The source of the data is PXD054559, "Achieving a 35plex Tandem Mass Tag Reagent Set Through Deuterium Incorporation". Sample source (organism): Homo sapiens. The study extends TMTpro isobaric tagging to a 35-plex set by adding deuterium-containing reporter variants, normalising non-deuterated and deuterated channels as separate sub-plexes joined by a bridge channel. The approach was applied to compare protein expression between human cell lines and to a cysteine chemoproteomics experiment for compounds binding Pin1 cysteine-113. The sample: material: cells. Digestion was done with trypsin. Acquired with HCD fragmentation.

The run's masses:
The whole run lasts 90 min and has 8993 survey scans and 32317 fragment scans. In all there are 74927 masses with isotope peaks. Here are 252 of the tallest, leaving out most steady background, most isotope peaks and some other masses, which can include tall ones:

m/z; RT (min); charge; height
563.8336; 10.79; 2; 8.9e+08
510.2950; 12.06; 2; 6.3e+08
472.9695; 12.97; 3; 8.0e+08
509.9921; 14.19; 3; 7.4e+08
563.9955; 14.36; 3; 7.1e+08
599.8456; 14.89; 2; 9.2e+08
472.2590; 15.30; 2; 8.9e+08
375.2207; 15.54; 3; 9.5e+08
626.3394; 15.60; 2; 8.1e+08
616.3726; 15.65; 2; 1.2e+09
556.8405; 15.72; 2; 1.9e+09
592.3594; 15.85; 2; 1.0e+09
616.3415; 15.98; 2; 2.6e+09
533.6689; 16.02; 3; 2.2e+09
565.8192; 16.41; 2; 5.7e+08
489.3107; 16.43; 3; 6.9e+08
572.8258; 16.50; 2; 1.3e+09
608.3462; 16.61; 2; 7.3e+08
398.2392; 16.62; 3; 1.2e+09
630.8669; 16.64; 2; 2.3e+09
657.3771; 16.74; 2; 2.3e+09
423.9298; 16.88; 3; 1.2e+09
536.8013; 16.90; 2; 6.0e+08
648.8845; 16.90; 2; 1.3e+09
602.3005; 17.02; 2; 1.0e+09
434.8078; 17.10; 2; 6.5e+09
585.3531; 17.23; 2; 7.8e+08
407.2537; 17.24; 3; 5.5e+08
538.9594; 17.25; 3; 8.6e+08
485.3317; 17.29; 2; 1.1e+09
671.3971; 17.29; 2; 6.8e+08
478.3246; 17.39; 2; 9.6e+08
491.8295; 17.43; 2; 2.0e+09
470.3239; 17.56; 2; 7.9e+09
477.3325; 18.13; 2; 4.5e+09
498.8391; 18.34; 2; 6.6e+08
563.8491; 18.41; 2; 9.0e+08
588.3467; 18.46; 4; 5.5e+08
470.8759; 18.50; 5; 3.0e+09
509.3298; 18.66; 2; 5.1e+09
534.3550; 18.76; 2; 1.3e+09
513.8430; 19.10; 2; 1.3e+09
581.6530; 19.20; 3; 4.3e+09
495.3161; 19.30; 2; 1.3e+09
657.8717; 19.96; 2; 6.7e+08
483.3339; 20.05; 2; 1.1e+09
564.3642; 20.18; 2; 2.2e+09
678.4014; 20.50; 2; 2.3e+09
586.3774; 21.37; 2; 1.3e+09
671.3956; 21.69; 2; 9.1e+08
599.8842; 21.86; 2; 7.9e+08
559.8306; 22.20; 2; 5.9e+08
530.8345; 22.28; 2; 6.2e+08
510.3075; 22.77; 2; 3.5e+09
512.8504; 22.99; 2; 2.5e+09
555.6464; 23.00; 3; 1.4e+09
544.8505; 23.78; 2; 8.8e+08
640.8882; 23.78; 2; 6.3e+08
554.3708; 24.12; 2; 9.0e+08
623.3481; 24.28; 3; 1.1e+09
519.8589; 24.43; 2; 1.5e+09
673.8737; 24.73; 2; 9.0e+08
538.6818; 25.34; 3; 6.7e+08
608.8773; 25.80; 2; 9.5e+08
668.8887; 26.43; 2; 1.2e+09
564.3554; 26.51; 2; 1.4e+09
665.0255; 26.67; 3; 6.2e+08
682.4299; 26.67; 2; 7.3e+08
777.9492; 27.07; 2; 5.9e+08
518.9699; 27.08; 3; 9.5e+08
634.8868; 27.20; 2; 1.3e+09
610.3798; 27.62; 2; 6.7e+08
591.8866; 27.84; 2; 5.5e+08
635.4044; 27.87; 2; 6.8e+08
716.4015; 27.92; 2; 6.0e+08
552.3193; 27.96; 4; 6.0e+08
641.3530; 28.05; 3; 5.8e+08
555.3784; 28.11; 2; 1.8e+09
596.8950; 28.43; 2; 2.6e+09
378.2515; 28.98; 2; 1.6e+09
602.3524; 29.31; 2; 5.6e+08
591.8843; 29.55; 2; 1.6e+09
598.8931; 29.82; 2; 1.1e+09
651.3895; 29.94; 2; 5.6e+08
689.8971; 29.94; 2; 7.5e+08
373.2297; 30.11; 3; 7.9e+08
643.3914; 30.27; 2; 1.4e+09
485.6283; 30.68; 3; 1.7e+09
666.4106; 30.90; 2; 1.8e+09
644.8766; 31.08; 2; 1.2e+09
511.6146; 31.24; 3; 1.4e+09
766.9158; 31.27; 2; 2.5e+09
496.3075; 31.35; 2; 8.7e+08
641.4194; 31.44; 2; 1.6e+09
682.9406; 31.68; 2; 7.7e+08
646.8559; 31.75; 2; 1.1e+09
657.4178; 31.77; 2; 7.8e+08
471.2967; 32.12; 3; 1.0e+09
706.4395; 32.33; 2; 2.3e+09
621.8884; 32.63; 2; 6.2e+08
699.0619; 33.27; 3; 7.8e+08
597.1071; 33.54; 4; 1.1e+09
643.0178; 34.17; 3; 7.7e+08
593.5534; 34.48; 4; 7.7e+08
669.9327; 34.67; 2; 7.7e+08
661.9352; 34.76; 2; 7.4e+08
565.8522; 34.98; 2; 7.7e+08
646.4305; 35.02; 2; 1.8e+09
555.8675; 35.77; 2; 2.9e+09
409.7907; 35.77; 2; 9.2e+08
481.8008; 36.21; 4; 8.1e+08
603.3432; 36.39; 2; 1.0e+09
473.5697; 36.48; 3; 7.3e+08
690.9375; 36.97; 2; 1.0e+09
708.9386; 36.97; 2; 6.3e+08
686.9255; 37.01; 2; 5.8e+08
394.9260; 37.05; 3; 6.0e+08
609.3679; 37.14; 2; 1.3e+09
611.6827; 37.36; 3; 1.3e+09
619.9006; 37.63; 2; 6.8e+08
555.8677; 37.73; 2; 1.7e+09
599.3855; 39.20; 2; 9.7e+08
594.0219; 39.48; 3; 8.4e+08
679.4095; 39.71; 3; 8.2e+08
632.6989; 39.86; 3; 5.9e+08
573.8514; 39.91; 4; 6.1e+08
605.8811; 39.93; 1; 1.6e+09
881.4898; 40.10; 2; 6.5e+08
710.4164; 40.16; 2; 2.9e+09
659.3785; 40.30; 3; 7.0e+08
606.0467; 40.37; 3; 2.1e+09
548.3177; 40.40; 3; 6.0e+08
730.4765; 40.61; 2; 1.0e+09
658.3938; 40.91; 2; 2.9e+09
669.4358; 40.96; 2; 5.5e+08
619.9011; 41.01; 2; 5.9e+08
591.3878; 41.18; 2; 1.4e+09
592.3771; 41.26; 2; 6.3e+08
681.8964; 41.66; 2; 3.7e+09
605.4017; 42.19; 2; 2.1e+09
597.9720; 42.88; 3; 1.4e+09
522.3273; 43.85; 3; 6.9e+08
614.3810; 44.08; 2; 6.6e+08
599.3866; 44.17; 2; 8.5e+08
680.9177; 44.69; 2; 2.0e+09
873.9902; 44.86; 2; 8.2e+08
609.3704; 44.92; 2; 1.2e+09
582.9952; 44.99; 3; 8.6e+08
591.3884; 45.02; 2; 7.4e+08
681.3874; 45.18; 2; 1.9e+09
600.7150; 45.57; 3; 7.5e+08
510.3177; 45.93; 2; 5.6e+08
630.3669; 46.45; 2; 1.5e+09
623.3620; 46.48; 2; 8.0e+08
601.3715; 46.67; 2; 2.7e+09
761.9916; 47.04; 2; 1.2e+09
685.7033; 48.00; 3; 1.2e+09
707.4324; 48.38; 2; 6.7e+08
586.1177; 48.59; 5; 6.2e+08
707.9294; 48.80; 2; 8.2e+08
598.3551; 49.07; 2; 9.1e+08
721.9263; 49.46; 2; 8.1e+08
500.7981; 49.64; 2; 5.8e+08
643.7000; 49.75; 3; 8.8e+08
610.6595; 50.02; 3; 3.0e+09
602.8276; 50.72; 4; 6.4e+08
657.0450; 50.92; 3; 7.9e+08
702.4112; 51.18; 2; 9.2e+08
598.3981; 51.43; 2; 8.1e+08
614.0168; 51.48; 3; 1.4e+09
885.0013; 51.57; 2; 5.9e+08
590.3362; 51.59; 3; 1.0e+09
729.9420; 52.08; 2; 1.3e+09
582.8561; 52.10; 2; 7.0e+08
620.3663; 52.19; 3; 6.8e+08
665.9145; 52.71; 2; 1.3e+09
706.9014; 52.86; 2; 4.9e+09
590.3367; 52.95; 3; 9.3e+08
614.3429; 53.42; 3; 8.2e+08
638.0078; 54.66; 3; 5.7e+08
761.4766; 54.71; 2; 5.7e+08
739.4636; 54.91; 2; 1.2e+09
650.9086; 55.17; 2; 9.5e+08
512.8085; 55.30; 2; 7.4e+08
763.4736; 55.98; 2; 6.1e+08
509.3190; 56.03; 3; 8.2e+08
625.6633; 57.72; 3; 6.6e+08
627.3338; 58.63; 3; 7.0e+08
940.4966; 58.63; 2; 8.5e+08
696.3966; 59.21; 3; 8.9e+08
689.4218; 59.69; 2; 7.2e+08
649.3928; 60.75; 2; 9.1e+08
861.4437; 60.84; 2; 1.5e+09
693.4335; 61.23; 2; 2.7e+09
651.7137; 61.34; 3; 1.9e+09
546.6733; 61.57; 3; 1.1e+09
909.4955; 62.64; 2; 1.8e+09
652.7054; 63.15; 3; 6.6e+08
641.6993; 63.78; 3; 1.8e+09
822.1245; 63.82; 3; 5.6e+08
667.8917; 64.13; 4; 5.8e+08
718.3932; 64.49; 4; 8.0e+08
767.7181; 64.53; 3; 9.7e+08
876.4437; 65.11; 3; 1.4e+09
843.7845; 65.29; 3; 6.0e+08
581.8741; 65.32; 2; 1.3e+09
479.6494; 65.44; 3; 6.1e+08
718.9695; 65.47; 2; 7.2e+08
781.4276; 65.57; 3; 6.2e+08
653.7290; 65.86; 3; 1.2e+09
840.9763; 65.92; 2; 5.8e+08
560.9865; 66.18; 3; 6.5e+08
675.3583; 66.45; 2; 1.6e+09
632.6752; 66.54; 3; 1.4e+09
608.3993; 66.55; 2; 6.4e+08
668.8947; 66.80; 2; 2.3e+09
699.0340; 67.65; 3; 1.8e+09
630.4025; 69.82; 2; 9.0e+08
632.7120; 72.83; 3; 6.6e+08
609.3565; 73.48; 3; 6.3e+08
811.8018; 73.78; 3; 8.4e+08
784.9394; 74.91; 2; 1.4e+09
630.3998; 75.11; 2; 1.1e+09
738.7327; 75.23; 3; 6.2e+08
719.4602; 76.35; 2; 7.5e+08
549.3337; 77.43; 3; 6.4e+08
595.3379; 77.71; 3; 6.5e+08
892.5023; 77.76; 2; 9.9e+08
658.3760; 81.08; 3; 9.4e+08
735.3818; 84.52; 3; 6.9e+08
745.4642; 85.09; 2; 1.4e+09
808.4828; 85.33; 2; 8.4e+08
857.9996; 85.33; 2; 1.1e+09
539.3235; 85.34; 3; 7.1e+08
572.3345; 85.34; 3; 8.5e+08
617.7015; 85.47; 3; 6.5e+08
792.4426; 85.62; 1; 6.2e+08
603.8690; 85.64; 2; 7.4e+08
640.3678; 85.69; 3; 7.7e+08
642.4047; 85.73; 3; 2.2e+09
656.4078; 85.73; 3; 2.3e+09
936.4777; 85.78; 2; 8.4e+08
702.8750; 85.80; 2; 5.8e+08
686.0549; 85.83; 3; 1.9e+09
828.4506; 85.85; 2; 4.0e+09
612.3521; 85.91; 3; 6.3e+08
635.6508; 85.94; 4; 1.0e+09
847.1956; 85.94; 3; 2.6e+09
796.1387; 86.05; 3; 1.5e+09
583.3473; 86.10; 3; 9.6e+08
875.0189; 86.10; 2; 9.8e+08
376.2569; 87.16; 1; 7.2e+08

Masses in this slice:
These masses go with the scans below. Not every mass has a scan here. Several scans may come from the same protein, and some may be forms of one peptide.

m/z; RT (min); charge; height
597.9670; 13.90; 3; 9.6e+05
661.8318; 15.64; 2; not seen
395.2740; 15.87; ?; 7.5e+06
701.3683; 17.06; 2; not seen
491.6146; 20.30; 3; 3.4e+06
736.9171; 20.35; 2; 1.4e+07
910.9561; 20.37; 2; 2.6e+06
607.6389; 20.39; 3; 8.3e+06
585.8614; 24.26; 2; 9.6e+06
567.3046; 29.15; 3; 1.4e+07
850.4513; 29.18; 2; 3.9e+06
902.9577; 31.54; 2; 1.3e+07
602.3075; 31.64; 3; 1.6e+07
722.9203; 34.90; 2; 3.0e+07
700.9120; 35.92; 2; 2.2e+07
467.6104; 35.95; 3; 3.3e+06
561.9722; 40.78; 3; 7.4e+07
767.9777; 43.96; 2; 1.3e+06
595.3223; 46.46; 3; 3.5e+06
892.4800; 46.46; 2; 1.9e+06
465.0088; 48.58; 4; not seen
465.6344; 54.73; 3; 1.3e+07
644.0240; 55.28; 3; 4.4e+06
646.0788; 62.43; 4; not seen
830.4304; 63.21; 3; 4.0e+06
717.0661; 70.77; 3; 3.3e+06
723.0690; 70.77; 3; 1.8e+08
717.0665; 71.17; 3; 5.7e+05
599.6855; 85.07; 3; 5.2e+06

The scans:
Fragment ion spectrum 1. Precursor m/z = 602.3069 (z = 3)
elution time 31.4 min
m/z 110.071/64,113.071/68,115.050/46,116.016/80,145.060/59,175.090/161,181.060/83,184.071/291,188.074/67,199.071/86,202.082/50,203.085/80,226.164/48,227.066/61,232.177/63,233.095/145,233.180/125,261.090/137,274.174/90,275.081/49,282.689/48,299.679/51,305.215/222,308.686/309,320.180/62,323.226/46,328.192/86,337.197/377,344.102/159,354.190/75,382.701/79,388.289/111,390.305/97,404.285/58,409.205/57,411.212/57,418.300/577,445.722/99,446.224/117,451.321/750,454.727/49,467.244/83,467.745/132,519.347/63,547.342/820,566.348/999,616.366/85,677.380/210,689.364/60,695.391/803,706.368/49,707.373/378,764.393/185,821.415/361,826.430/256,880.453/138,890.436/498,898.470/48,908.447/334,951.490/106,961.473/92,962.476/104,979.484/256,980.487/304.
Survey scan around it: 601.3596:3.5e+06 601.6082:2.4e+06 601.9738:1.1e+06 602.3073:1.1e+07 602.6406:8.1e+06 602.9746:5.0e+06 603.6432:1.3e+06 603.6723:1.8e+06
Peaks accounted for:
mz,ion
115.050,int. GG
145.060,int. GS
175.090,int. AM-28
184.071,int. GGS-18
202.082,int. GGS
203.085,int. AM
226.164,y1(2+)
233.095,int. ME-28
261.090,int. ME
275.081,int. C[Carbamidomethyl]GG
305.215,intact tag
390.305,a1
418.300,b1
451.321,y1
519.347,a2
547.342,b2
566.348,y2
677.380,y3-18
689.364,b3-18
695.391,y3
707.373,b3
764.393,b4
821.415,b5
826.430,y4
880.453,a6
890.436,b6-18
908.447,b6
951.490,a7
961.473,b7-18
962.476,b7-18 isotope
979.484,b7
980.487,b7 isotope
ID: [TMTpro]-LEC[Carbamidomethyl]GGSAMEDK[TMTpro] (0.99)
Protein: Retinaldehyde dehydrogenase 3 (ALDH1A3, P47895)

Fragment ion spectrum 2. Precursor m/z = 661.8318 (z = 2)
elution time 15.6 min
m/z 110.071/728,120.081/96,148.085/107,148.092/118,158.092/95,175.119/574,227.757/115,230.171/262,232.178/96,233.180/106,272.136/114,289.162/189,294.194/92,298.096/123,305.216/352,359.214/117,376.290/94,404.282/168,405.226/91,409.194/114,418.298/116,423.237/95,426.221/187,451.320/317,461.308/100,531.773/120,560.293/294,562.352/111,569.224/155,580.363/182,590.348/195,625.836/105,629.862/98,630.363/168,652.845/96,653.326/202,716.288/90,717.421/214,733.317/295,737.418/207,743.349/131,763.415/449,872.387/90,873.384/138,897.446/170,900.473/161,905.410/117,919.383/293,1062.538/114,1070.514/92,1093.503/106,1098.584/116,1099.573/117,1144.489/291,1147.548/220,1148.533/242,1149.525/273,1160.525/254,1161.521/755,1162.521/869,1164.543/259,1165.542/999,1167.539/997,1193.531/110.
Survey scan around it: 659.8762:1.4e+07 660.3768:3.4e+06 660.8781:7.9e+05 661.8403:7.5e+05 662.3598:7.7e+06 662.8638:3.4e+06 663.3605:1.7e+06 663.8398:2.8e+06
Peaks accounted for:
mz,ion
110.071,immonium H
120.081,immonium F
158.092,y1-17
175.119,y1
272.136,y2-17
289.162,y2
305.216,intact tag
376.290,a1
404.282,b1
409.194,y3-17
426.221,y3
461.308,b2
562.352,a3
569.224,y4-17
590.348,b3
653.326,parent-17(2+)
716.288,y5-17
733.317,y5
737.418,b4
897.446,b5
919.383,y7
ID: [TMTpro]-VGEFC[Carbamidomethyl]HNR (0.99)
Protein: Ubiquitin-like modifier-activating enzyme 1 (UBA1, P22314)

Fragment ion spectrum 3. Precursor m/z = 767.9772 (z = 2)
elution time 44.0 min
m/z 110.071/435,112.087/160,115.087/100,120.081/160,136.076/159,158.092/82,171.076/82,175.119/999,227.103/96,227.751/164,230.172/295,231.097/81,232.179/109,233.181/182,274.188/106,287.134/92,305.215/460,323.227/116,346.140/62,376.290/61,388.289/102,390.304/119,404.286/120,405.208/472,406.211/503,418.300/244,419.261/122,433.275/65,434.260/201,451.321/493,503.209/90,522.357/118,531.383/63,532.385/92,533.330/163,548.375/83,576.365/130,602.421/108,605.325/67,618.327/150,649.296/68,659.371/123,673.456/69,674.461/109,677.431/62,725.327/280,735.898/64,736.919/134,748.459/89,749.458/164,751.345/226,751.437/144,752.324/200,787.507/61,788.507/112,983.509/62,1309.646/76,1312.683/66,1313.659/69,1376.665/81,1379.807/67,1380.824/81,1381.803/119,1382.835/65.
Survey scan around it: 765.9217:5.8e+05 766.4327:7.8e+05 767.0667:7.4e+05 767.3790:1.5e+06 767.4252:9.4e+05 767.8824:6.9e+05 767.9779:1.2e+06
Peaks accounted for:
mz,ion
305.215,intact tag
390.304,a1
418.300,b1
451.321,y1
522.357,y2
531.383,b2
602.421,b3
673.456,b4
748.459,y4
787.507,b5
ID: [TMTpro]-ILAANPEAK[TMTpro] (0.90)
Protein: SUN domain-containing ossification factor (SUCO, Q9UBS9)

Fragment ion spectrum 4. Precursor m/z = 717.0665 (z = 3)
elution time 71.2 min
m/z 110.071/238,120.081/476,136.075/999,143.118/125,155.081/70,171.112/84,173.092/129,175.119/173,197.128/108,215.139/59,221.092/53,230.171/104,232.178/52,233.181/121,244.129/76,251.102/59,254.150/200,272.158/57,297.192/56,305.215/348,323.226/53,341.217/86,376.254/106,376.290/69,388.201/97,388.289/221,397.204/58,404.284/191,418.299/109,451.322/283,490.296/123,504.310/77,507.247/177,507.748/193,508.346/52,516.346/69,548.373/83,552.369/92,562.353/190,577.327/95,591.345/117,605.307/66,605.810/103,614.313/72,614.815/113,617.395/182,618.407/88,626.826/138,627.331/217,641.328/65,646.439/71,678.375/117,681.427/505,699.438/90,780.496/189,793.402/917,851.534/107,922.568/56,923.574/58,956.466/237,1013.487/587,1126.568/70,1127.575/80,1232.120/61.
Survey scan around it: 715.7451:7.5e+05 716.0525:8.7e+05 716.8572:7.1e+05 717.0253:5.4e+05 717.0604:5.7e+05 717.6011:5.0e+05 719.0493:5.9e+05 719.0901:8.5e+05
Peaks accounted for: no assignments
ID: none found

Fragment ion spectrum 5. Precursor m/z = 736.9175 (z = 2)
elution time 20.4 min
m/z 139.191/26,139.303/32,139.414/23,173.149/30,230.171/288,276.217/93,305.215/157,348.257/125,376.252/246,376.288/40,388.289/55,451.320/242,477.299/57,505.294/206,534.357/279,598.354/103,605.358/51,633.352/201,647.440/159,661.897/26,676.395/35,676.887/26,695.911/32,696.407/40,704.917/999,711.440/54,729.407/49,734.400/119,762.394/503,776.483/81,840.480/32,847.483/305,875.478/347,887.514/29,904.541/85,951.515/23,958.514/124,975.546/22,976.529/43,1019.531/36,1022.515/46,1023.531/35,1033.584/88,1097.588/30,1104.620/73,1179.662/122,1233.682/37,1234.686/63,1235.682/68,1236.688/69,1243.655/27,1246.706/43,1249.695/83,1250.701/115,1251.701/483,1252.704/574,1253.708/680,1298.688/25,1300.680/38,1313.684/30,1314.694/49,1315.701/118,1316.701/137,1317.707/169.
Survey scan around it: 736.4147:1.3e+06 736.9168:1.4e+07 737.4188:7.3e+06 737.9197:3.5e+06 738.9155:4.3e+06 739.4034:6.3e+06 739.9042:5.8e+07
Peaks accounted for:
mz,ion
305.215,intact tag
348.257,a1
376.252,b1
451.320,y1
477.299,a2
505.294,b2
534.357,y2-64
598.354,y2
605.358,a3
633.352,b3
647.440,y3-64
704.917,parent-64(2+)
711.440,y3
734.400,a4
762.394,b4
776.483,y4-64
840.480,y4
847.483,a5
875.478,b5
904.541,y5-64
951.515,y5-17
958.514,b6-64
1022.515,b6
1033.584,y6-64
1097.588,y6
ID: [TMTpro]-AEQEIM[Oxidation]K[TMTpro] (0.99)
Protein: Insulin-like growth factor 2 mRNA-binding protein 1 (IGF2BP1, Q9NZI8)

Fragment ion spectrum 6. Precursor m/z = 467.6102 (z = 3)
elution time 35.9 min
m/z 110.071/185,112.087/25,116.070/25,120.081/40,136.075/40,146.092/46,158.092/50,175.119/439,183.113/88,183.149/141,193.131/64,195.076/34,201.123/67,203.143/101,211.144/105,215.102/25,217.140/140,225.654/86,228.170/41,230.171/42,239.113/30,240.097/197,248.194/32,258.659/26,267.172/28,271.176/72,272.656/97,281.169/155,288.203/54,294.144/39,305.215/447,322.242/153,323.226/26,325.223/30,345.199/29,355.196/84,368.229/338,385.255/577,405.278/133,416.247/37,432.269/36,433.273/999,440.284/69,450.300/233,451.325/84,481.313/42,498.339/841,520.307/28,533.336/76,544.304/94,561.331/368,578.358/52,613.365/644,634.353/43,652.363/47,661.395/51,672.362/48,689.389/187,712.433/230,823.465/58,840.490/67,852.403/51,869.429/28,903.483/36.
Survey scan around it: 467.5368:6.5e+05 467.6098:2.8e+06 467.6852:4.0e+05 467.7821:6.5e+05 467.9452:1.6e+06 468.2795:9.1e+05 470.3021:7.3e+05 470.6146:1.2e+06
Peaks accounted for:
mz,ion
112.087,immonium R-17
158.092,y1-17
175.119,y1
183.149,int. IP-28
193.131,y3(2+)
211.144,int. IP
215.102,int. VD
271.176,y2-17
288.203,y2
305.215,intact tag
368.229,y3-17
385.255,y3
405.278,a1
433.273,b1
481.313,y4-17
498.339,y4
533.336,a2
544.304,b2-17
561.331,b2
613.365,y5
661.395,a3
672.362,b3-17
689.389,b3
712.433,y6
823.465,y7-17
840.490,y7
903.483,b5
ID: [TMTpro]-QQQVDIPLR (0.99)
Protein: Insulin-like growth factor 2 mRNA-binding protein 1 (IGF2BP1, Q9NZI8)

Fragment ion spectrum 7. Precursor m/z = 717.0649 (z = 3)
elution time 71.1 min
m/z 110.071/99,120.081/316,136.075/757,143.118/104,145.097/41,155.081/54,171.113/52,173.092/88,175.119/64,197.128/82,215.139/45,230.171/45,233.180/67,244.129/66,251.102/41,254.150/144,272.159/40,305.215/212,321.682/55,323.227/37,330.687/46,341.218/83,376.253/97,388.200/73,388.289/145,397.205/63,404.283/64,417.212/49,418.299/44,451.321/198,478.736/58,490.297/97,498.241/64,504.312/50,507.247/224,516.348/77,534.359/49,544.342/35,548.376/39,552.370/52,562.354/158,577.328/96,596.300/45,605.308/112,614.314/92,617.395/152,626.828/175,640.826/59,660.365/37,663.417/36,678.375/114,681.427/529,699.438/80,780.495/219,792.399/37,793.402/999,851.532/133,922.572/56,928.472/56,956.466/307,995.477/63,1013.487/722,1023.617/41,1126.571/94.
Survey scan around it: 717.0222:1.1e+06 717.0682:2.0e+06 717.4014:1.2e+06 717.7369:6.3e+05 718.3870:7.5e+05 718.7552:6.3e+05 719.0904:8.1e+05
Peaks accounted for: no assignments
ID: unknown

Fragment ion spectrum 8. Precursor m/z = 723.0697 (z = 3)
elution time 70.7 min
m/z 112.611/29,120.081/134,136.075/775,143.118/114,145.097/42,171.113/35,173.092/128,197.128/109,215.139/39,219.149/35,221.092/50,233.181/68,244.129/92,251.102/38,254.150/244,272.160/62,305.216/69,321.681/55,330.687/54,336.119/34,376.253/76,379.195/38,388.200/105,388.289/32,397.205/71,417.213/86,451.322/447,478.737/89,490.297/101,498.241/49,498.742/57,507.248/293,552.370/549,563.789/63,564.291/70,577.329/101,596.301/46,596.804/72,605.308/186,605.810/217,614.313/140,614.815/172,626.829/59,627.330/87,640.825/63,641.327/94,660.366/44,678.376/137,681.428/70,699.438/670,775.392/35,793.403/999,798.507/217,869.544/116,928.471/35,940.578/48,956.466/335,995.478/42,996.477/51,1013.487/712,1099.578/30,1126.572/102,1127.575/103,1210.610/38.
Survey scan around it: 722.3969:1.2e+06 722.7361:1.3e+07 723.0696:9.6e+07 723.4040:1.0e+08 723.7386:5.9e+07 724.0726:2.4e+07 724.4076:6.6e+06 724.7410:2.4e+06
Peaks accounted for:
mz,ion
120.081,immonium F
136.075,immonium Y
143.118,int. GL-28
145.097,int. TA-28
171.113,int. GL
173.092,int. TA
197.128,int. LT-18
215.139,int. LT
221.092,int. YG
244.129,int. TAA
254.150,int. GLT-18
272.160,int. GLT
305.216,intact tag
336.119,int. DYG
376.253,b1
451.322,y1
490.297,b2
552.370,y2
577.329,b3
660.366,b4-18
678.376,b4
681.428,y3-18
699.438,y3
775.392,b5-18
793.403,b5
798.507,y4
869.544,y5
928.471,a6
940.578,y6
956.466,b6
995.478,b7-18
996.477,b7-18 isotope
1013.487,b7
1126.572,b8
1127.575,b8 isotope
ID: [TMTpro]-ANSTDYGLTAAVFTK[TMTpro] (0.99)
Protein: Retinaldehyde dehydrogenase 3 (ALDH1A3, P47895)

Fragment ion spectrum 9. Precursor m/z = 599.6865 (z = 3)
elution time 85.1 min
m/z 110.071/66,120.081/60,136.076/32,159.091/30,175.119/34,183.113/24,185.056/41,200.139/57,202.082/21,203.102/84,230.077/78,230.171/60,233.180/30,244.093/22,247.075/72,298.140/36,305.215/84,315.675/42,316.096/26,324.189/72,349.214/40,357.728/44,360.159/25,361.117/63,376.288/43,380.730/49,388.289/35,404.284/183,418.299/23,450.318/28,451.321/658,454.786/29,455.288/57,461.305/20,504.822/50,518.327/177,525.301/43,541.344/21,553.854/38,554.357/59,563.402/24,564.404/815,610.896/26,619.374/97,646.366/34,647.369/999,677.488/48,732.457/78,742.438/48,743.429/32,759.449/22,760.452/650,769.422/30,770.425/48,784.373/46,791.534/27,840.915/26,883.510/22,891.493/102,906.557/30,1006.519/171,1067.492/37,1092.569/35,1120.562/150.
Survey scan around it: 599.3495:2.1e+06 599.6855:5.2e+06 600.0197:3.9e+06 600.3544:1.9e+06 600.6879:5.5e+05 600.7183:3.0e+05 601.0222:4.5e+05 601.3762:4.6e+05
Peaks accounted for:
mz,ion
202.082,int. DN-28
230.077,int. DN
244.093,int. NE
247.075,int. MD
305.215,intact tag
360.159,int. LMD
361.117,int. MDN
376.288,a1
404.284,b1
451.321,y1
518.327,b2
564.404,y2
619.374,a3
647.369,b3
677.488,y3
732.457,a4
742.438,b4-18
743.429,b4-17
760.452,b4
791.534,y4
891.493,b5
906.557,y5
1006.519,b6
1092.569,a7
1120.562,b7
ID: [TMTpro]-VNELMDNIIK[TMTpro] (0.99)
Protein: SUN domain-containing ossification factor (SUCO, Q9UBS9)

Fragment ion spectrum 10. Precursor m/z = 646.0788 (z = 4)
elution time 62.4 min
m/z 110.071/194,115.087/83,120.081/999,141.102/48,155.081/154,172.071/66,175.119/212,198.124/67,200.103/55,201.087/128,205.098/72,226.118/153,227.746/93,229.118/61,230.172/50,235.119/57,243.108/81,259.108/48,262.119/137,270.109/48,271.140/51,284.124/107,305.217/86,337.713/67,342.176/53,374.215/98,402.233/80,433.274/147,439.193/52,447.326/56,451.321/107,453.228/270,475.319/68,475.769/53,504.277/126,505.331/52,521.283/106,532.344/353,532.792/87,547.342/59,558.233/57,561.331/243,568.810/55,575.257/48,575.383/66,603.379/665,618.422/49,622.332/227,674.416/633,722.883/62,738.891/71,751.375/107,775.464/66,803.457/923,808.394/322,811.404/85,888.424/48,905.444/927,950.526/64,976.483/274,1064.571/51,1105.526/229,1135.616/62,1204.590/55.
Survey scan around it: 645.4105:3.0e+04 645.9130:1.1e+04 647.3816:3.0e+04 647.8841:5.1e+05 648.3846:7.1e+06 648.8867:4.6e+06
Peaks accounted for:
mz,ion
120.081,immonium F
155.081,int. PG
172.071,int. GN
175.119,y1
200.103,int. AQ
201.087,int. AE
205.098,int. FG
226.118,int. APG
229.118,int. VE
243.108,int. AGN
262.119,int. FGG
271.140,int. GNV
284.124,int. PGE
305.217,intact tag
342.176,int. AGNV
374.215,y3
447.326,a2
453.228,y8(2+)
475.319,b2
521.283,y4
532.344,b3
575.383,a4
603.379,b4
622.332,y5
674.416,b5
751.375,y6
775.464,a6
803.457,b6
808.394,y7
888.424,y8-17
905.444,y8
950.526,b7
976.483,y9
1064.571,b9
1105.526,y10
1135.616,b10
1204.590,y11
ID: [TMTpro]-GLGAAEFGGAAGNVEAPGETFAQR (0.99)
Protein: DNA-directed RNA polymerase II subunit GRINL1A, isoforms 4/5 (POLR2M, Q6EEV4)

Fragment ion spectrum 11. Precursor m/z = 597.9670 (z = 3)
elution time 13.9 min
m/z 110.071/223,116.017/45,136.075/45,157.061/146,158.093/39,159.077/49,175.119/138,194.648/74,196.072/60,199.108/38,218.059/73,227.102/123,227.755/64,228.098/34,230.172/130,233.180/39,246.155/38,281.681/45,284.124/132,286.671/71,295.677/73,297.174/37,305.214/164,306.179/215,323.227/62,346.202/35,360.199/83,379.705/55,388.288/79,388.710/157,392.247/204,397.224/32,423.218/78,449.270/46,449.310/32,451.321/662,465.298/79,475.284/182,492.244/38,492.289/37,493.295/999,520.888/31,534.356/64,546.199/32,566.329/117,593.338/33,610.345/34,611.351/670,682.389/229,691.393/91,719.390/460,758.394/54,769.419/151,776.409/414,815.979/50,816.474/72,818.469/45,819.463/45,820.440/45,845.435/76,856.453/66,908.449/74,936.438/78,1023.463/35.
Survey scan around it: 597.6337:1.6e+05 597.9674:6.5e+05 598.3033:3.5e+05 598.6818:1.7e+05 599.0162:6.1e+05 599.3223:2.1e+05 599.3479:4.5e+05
Peaks accounted for:
mz,ion
159.077,int. SA
199.108,int. TP
218.059,int. GC[Carbamidomethyl]
227.102,int. PE
284.124,int. PEG
305.214,intact tag
306.179,y2(2+)
392.247,b1
451.321,y1
465.298,a2
475.284,b2-18
493.295,b2
593.338,y2-18
611.351,y2
682.389,y3
691.393,a4
719.390,b4
758.394,b5-18
769.419,y4
776.409,b5
856.453,y5
908.449,a6
936.438,b6
ID: [TMTpro]-STPEGC[Carbamidomethyl]SSAC[Carbamidomethyl]K[TMTpro] (0.99)
Protein: Insulin-like growth factor 2 mRNA-binding protein 1 (IGF2BP1, Q9NZI8)

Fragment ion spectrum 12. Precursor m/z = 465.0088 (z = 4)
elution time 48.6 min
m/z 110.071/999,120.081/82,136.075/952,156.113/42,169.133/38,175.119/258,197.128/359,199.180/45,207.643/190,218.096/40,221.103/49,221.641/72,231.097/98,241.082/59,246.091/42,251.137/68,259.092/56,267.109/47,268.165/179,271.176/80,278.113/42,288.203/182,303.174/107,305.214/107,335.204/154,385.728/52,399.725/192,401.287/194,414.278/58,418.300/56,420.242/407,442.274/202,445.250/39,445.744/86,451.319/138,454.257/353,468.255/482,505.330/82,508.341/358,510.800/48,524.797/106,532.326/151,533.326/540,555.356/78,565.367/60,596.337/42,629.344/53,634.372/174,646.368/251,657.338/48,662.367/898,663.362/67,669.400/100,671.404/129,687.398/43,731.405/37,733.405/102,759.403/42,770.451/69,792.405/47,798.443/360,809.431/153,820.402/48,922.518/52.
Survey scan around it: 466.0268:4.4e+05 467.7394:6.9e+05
Peaks accounted for:
mz,ion
110.071,immonium H
136.075,immonium Y
175.119,y1
218.096,int. NM-28
221.641,b1(2+)
246.091,int. NM
267.109,int. EH
271.176,y2-17
278.113,int. YN
288.203,y2
305.214,intact tag
335.204,b3(2+)
399.725,b4(2+)
401.287,y3
414.278,a1
442.274,b1
468.255,b5(2+)
524.797,b6(2+)
532.326,y4
555.356,b2
629.344,y5-17
646.368,y5
669.400,b3
770.451,a4
792.405,y6-17
798.443,b4
809.431,y6
922.518,y7
ID: [TMTpro]-HLNEHLYNMIIR (0.99)
Protein: Calpain small subunit 1 (CAPNS1, P04632)

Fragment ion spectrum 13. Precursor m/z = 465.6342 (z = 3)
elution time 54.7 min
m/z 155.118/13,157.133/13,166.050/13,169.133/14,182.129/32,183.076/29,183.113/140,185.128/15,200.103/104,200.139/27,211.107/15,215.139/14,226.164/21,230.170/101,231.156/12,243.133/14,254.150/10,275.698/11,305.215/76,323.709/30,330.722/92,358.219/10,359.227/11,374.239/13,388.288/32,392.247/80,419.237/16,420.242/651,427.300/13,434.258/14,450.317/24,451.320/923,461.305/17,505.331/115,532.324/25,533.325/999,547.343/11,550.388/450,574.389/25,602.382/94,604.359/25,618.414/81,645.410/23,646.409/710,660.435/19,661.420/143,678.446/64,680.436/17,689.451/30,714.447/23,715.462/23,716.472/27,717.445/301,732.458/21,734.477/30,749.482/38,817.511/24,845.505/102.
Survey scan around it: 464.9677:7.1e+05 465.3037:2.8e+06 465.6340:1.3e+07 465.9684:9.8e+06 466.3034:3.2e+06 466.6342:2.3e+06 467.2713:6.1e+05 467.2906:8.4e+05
Peaks accounted for:
mz,ion
157.133,int. LA-28
185.128,int. LA
200.103,int. AQ
226.164,y1(2+)
275.698,y2(2+)
305.215,intact tag
392.247,a1
420.242,b1
451.320,y1
505.331,a2
533.325,b2
550.388,y2
618.414,a3
646.409,b3
660.435,y3-18
661.420,y3-17
678.446,y3
689.451,a4
717.445,b4
732.458,y4-17
749.482,y4
817.511,a5
845.505,b5
ID: [TMTpro]-DILAQVK[TMTpro] (0.99)
Protein: Insulin-like growth factor 2 mRNA-binding protein 1 (IGF2BP1, Q9NZI8) (or a close relative)

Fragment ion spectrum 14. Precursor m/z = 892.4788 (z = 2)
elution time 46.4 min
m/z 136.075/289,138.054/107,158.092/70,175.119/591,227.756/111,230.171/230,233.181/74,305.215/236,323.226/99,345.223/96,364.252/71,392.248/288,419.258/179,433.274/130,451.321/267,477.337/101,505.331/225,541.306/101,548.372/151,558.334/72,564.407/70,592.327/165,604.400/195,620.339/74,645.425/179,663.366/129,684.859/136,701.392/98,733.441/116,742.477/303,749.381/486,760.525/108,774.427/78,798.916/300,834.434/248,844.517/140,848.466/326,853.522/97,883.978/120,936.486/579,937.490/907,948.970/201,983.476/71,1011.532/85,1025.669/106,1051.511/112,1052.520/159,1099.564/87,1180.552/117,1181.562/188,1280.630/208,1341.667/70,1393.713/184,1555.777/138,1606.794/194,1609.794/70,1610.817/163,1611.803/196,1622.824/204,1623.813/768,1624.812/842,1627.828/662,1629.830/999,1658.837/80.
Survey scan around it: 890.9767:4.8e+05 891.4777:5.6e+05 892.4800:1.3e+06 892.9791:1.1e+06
Peaks accounted for:
mz,ion
136.075,immonium Y
158.092,y1-17
175.119,y1
305.215,intact tag
345.223,y3
364.252,a1
392.248,b1
477.337,a2
505.331,b2
541.306,y5-17
558.334,y5
604.400,b3
733.441,b4
848.466,b5
936.486,y8
1011.532,b6
1051.511,y9
1180.552,y10
ID: [TMTpro]-SLVEDYSQNVAVR (0.99)
Protein: DNA mismatch repair protein Msh6 (MSH6, P52701)

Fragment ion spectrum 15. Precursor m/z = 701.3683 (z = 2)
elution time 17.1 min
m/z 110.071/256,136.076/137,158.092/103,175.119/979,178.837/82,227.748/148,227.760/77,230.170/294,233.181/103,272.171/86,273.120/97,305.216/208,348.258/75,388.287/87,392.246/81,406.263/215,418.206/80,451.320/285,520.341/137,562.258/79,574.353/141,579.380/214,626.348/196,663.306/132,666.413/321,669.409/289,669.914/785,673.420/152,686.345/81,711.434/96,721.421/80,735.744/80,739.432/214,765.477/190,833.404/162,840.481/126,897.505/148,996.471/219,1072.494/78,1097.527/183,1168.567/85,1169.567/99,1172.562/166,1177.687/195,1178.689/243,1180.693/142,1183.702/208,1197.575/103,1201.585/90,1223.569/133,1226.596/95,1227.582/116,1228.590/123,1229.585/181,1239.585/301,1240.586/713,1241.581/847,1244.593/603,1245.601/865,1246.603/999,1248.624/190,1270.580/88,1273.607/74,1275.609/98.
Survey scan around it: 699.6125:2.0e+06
Peaks accounted for:
mz,ion
136.076,immonium Y
158.092,y1-17
175.119,y1
273.120,y2-17
305.216,intact tag
406.263,b1
418.206,y3
562.258,y5
626.348,b3
663.306,y6
711.434,a4
721.421,b4-18
739.432,b4
833.404,y8
840.481,b5
897.505,b6
996.471,y9
ID: [TMTpro]-TYGLTGSQDR (0.99)
Protein: Ubiquitin-like modifier-activating enzyme 1 (UBA1, P22314)

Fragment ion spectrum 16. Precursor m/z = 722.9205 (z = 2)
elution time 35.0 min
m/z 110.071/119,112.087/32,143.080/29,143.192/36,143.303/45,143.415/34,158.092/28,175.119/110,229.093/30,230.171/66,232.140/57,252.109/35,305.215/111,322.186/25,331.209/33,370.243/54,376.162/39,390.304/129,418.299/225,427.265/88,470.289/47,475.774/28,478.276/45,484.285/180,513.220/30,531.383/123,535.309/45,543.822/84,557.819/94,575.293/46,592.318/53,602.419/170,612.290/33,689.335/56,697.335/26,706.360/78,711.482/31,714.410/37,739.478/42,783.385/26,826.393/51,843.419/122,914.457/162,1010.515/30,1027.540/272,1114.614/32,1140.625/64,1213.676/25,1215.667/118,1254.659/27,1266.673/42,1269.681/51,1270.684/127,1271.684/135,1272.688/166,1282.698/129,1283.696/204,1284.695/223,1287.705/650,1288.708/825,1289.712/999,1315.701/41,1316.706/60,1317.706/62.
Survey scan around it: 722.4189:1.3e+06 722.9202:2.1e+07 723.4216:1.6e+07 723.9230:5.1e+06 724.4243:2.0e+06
Peaks accounted for:
mz,ion
110.071,immonium H
112.087,immonium R-17
158.092,y1-17
175.119,y1
232.140,y2
305.215,intact tag
322.186,int. LAH
331.209,y3
376.162,int. NNF
390.304,a1
418.299,b1
427.265,b5(2+)
475.774,b6-17(2+)
478.276,y4
484.285,b6(2+)
513.220,int. HNNF
531.383,b2
557.819,b7(2+)
575.293,y5-17
592.318,y5
602.419,b3
689.335,y6-17
706.360,y6
711.482,a4
714.410,parent-17(2+)
739.478,b4
826.393,y7-17
843.419,y7
914.457,y8
1010.515,y9-17
1027.540,y9
ID: [TMTpro]-ILAHNNFVGR (0.99)
Protein: Insulin-like growth factor 2 mRNA-binding protein 1 (IGF2BP1, Q9NZI8) (or a close relative)

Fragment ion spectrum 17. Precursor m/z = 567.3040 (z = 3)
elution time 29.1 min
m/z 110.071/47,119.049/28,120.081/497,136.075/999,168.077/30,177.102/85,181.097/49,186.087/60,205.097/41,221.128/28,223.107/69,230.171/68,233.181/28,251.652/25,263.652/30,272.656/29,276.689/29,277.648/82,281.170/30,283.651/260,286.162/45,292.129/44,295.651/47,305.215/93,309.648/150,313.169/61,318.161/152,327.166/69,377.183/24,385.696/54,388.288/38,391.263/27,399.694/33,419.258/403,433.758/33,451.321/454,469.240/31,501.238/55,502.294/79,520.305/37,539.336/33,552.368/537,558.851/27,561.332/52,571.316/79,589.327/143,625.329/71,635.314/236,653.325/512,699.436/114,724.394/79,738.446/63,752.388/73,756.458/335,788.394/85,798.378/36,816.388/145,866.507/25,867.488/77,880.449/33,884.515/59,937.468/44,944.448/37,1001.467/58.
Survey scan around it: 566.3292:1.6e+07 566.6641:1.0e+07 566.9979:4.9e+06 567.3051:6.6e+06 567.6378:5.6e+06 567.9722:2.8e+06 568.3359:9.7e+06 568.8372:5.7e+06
Peaks accounted for:
mz,ion
120.081,immonium F
136.075,immonium Y
177.102,int. GF-28
186.087,int. QG
205.097,int. GF
276.689,y2(2+)
292.129,int. YQ
305.215,intact tag
391.263,a1
419.258,b1
433.758,y5-18(2+)
451.321,y1
502.294,b2-64
552.368,y2
589.327,b3-64
625.329,a3
635.314,b3-18
653.325,b3
699.436,y3
738.446,y4-18
752.388,b4-64
756.458,y4
788.394,a4
798.378,b4-18
816.388,b4
866.507,y5-18
867.488,y5-17
880.449,b5-64
884.515,y5
937.468,b6-64
944.448,b5
1001.467,b6
ID: [TMTpro]-NM[Oxidation]SYQGFTK[TMTpro] (0.99)
Protein: Leucine--tRNA ligase, cytoplasmic (LARS1, Q9P2J5)

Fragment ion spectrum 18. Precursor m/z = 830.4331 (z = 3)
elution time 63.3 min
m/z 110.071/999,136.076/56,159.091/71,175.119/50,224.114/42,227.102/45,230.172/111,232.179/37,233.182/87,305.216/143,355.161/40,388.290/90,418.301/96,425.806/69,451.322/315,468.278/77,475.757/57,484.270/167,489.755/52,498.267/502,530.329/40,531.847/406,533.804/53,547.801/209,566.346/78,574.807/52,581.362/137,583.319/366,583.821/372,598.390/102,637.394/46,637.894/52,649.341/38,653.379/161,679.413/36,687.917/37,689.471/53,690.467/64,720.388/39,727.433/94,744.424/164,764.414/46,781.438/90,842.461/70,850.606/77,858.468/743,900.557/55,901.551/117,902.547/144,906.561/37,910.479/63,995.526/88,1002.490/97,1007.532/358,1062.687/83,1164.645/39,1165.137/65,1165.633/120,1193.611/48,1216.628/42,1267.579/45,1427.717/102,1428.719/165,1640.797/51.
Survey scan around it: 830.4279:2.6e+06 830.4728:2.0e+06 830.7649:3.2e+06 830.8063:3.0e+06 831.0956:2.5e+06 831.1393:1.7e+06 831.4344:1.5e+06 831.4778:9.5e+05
Peaks accounted for:
mz,ion
110.071,immonium H
136.076,immonium Y
159.091,immonium W
227.102,int. PE
305.216,intact tag
355.161,int. PEQ
451.322,y1
468.278,b1
489.755,b5-17(2+)
498.267,b5(2+)
547.801,b6(2+)
566.346,y2
574.807,b7-17(2+)
581.362,b2
583.319,b7(2+)
583.821,b7(2+) isotope
653.379,y3
744.424,b3
764.414,y4-17
781.438,y4
858.468,b4
910.479,y5
995.526,b5
1007.532,y6
1165.633,b7
1193.611,y7
ID: [TMTpro]-YLYNHVAMWPEQSDK[TMTpro] (0.99)
Protein: Leucine--tRNA ligase, cytoplasmic (LARS1, Q9P2J5)

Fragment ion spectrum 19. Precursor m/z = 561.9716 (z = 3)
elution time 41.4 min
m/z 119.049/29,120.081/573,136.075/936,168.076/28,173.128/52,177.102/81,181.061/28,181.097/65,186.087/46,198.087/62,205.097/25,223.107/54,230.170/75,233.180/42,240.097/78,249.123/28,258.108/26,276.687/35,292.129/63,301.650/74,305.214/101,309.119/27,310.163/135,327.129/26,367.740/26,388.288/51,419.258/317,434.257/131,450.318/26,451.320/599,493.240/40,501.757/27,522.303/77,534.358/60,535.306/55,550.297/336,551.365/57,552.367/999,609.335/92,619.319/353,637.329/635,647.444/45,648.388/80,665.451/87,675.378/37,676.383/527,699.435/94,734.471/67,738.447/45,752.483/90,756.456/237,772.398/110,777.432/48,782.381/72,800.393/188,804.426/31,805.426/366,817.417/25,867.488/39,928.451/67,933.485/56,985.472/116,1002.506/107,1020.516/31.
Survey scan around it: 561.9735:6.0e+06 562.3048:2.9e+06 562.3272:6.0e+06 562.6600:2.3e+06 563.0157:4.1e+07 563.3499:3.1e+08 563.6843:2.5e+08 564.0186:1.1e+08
Against scan 17, this peptide measures about 16.00 Da lighter. The peaks in common include scan 17's b1, y1, y2, y2(2+), y3 and y4. Shifted by that mass: scan 17's b3 to 637.329, b4 to 800.393, b5 to 928.451, b6 to 985.472.
Peaks accounted for:
mz,ion
120.081,immonium F
136.075,immonium Y
177.102,int. GF-28
186.087,int. QG
205.097,int. GF
249.123,int. FT
276.687,y2(2+)
292.129,int. YQ
305.214,intact tag
419.258,b1
451.320,y1
522.303,a2
534.358,y2-18
550.297,b2
552.367,y2
609.335,a3
619.319,b3-18
637.329,b3
699.435,y3
738.447,y4-18
756.456,y4
772.398,a4
782.381,b4-18
800.393,b4
867.488,y5-17
928.451,b5
985.472,b6
ID: [TMTpro]-NMSYQGFTK[TMTpro] (0.99)
Protein: Leucine--tRNA ligase, cytoplasmic (LARS1, Q9P2J5)

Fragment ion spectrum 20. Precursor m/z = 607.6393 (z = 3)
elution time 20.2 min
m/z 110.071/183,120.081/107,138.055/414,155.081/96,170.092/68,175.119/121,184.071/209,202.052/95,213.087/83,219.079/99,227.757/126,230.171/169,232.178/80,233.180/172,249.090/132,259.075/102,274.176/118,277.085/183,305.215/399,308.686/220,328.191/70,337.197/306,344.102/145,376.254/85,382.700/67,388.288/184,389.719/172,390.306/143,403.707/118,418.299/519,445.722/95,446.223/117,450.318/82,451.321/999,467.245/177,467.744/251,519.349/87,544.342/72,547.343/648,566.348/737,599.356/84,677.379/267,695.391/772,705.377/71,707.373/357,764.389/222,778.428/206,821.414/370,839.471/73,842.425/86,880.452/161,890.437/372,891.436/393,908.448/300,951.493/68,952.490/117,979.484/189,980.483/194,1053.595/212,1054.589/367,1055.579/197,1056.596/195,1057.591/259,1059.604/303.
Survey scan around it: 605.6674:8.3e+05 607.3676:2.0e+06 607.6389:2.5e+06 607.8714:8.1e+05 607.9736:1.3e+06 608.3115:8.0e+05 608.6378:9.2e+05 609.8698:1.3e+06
Compared with scan 1, the neutral mass is about 16.00 Da heavier. Shared peaks include that scan's b3, b4, b5, b6, b7, y1, y2 and y3. Shifted by that mass: that scan's y4 to 842.425.
Peaks accounted for:
mz,ion
219.079,int. AM[Oxidation]
249.090,int. M[Oxidation]E-28
259.075,int. M[Oxidation]E-18
277.085,int. M[Oxidation]E
305.215,intact tag
390.306,a1
418.299,b1
451.321,y1
519.349,a2
547.343,b2
566.348,y2
677.379,y3-18
695.391,y3
707.373,b3
764.389,b4
778.428,y4-64
821.414,b5
842.425,y4
880.452,a6
890.437,b6-18
891.436,b6-18 isotope
908.448,b6
951.493,a7
979.484,b7
980.483,b7 isotope
ID: [TMTpro]-LEC[Carbamidomethyl]GGSAM[Oxidation]EDK[TMTpro] (0.99)
Protein: Retinaldehyde dehydrogenase 3 (ALDH1A3, P47895)

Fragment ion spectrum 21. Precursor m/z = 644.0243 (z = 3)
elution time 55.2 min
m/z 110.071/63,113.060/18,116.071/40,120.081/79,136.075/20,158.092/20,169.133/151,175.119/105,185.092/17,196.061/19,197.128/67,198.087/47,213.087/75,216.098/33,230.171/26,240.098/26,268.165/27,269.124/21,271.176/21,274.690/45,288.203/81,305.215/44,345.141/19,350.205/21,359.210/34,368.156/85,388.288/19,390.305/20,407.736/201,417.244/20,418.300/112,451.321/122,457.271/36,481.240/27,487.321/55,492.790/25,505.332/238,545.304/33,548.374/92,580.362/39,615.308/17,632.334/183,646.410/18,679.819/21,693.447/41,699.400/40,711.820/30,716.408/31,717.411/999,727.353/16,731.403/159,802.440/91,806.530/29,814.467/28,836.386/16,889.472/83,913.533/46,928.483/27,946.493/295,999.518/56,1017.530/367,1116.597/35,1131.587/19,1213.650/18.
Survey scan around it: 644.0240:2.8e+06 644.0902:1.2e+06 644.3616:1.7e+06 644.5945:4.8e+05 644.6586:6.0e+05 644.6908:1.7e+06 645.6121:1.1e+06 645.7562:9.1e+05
Peaks accounted for:
mz,ion
158.092,y1-17
169.133,int. PV-28
175.119,y1
185.092,int. SP
197.128,int. PV
198.087,int. SQ-18
213.087,int. PD
216.098,int. SQ
268.165,int. PVA
271.176,y2-17
288.203,y2
305.215,intact tag
345.141,int. SQE
390.305,a1
417.244,y3
418.300,b1
487.321,b2-18
505.332,b2
545.304,y4
615.308,y5-17
632.334,y5
699.400,b4-18
717.411,b4
731.403,y6
802.440,y7
814.467,b5
889.472,y8
913.533,b6
928.483,y9-18
946.493,y9
999.518,y10-18
1017.530,y10
1116.597,y11
1213.650,y12
ID: [TMTpro]-LSPDPVAGSAVSQELR (0.99)
Protein: Telomerase Cajal body protein 1 (WRAP53, Q9BUR4)

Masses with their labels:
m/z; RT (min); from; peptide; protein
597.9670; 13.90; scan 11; [TMTpro]-STPEGC[Carbamidomethyl]SSAC[Carbamidomethyl]K[TMTpro]; IGF2BP1
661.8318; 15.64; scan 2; [TMTpro]-VGEFC[Carbamidomethyl]HNR; UBA1
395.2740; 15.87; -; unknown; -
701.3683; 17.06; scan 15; [TMTpro]-TYGLTGSQDR; UBA1
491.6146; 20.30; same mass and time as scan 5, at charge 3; [TMTpro]-AEQEIM[Oxidation]K[TMTpro]; IGF2BP1
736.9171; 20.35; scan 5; [TMTpro]-AEQEIM[Oxidation]K[TMTpro]; IGF2BP1
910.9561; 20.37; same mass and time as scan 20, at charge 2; [TMTpro]-LEC[Carbamidomethyl]GGSAM[Oxidation]EDK[TMTpro]; ALDH1A3
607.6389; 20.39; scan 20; [TMTpro]-LEC[Carbamidomethyl]GGSAM[Oxidation]EDK[TMTpro]; ALDH1A3
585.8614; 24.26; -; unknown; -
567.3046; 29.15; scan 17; [TMTpro]-NM[Oxidation]SYQGFTK[TMTpro]; LARS1
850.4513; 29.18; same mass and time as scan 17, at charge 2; [TMTpro]-NM[Oxidation]SYQGFTK[TMTpro]; LARS1
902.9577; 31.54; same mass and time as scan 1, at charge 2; [TMTpro]-LEC[Carbamidomethyl]GGSAMEDK[TMTpro]; ALDH1A3
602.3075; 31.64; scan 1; [TMTpro]-LEC[Carbamidomethyl]GGSAMEDK[TMTpro]; ALDH1A3
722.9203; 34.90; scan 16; [TMTpro]-ILAHNNFVGR; IGF2BP1 (or a close relative)
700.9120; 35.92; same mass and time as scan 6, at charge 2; [TMTpro]-QQQVDIPLR; IGF2BP1
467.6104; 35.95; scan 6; [TMTpro]-QQQVDIPLR; IGF2BP1
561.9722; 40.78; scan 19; [TMTpro]-NMSYQGFTK[TMTpro]; LARS1
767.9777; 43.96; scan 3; [TMTpro]-ILAANPEAK[TMTpro]; SUCO
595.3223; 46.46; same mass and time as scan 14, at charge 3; [TMTpro]-SLVEDYSQNVAVR; MSH6
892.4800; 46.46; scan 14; [TMTpro]-SLVEDYSQNVAVR; MSH6
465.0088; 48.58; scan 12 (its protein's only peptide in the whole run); [TMTpro]-HLNEHLYNMIIR; CAPNS1 (rests on one peptide)
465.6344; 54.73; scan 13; [TMTpro]-DILAQVK[TMTpro]; IGF2BP1 (or a close relative)
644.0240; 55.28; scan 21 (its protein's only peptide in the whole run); [TMTpro]-LSPDPVAGSAVSQELR; WRAP53 (rests on one peptide)
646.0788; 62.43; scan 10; [TMTpro]-GLGAAEFGGAAGNVEAPGETFAQR; POLR2M
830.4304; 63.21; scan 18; [TMTpro]-YLYNHVAMWPEQSDK[TMTpro]; LARS1
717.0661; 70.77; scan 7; unknown; -
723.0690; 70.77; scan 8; [TMTpro]-ANSTDYGLTAAVFTK[TMTpro]; ALDH1A3
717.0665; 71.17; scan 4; unknown; -
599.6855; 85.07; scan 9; [TMTpro]-VNELMDNIIK[TMTpro]; SUCO

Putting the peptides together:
- Scans 1, 8 and 20: 2 peptides of Retinaldehyde dehydrogenase 3 (ALDH1A3, P47895). These scans cover residues 379-389 and 432-446 of its 512 residues.
- Scans 2 and 15: 2 peptides of Ubiquitin-like modifier-activating enzyme 1 (UBA1, P22314). These scans cover residues 175-182 and 775-784 of its 1058 residues.
- Scans 3 and 9: 2 peptides of SUN domain-containing ossification factor (SUCO, Q9UBS9). These scans cover residues 319-327 and 799-808 of its 1254 residues.
- Scans 5, 6, 11, 13 and 16: 5 peptides of Insulin-like growth factor 2 mRNA-binding protein 1 (IGF2BP1, Q9NZI8). These scans cover residues 191-199, 248-258, 281-290, 339-345 and 555-561 of its 577 residues. 2 of the peptides could also come from a close relative.
- Scans 17, 18 and 19: 2 peptides of Leucine--tRNA ligase, cytoplasmic (LARS1, Q9P2J5). These scans cover residues 333-341 and 685-699 of its 1176 residues.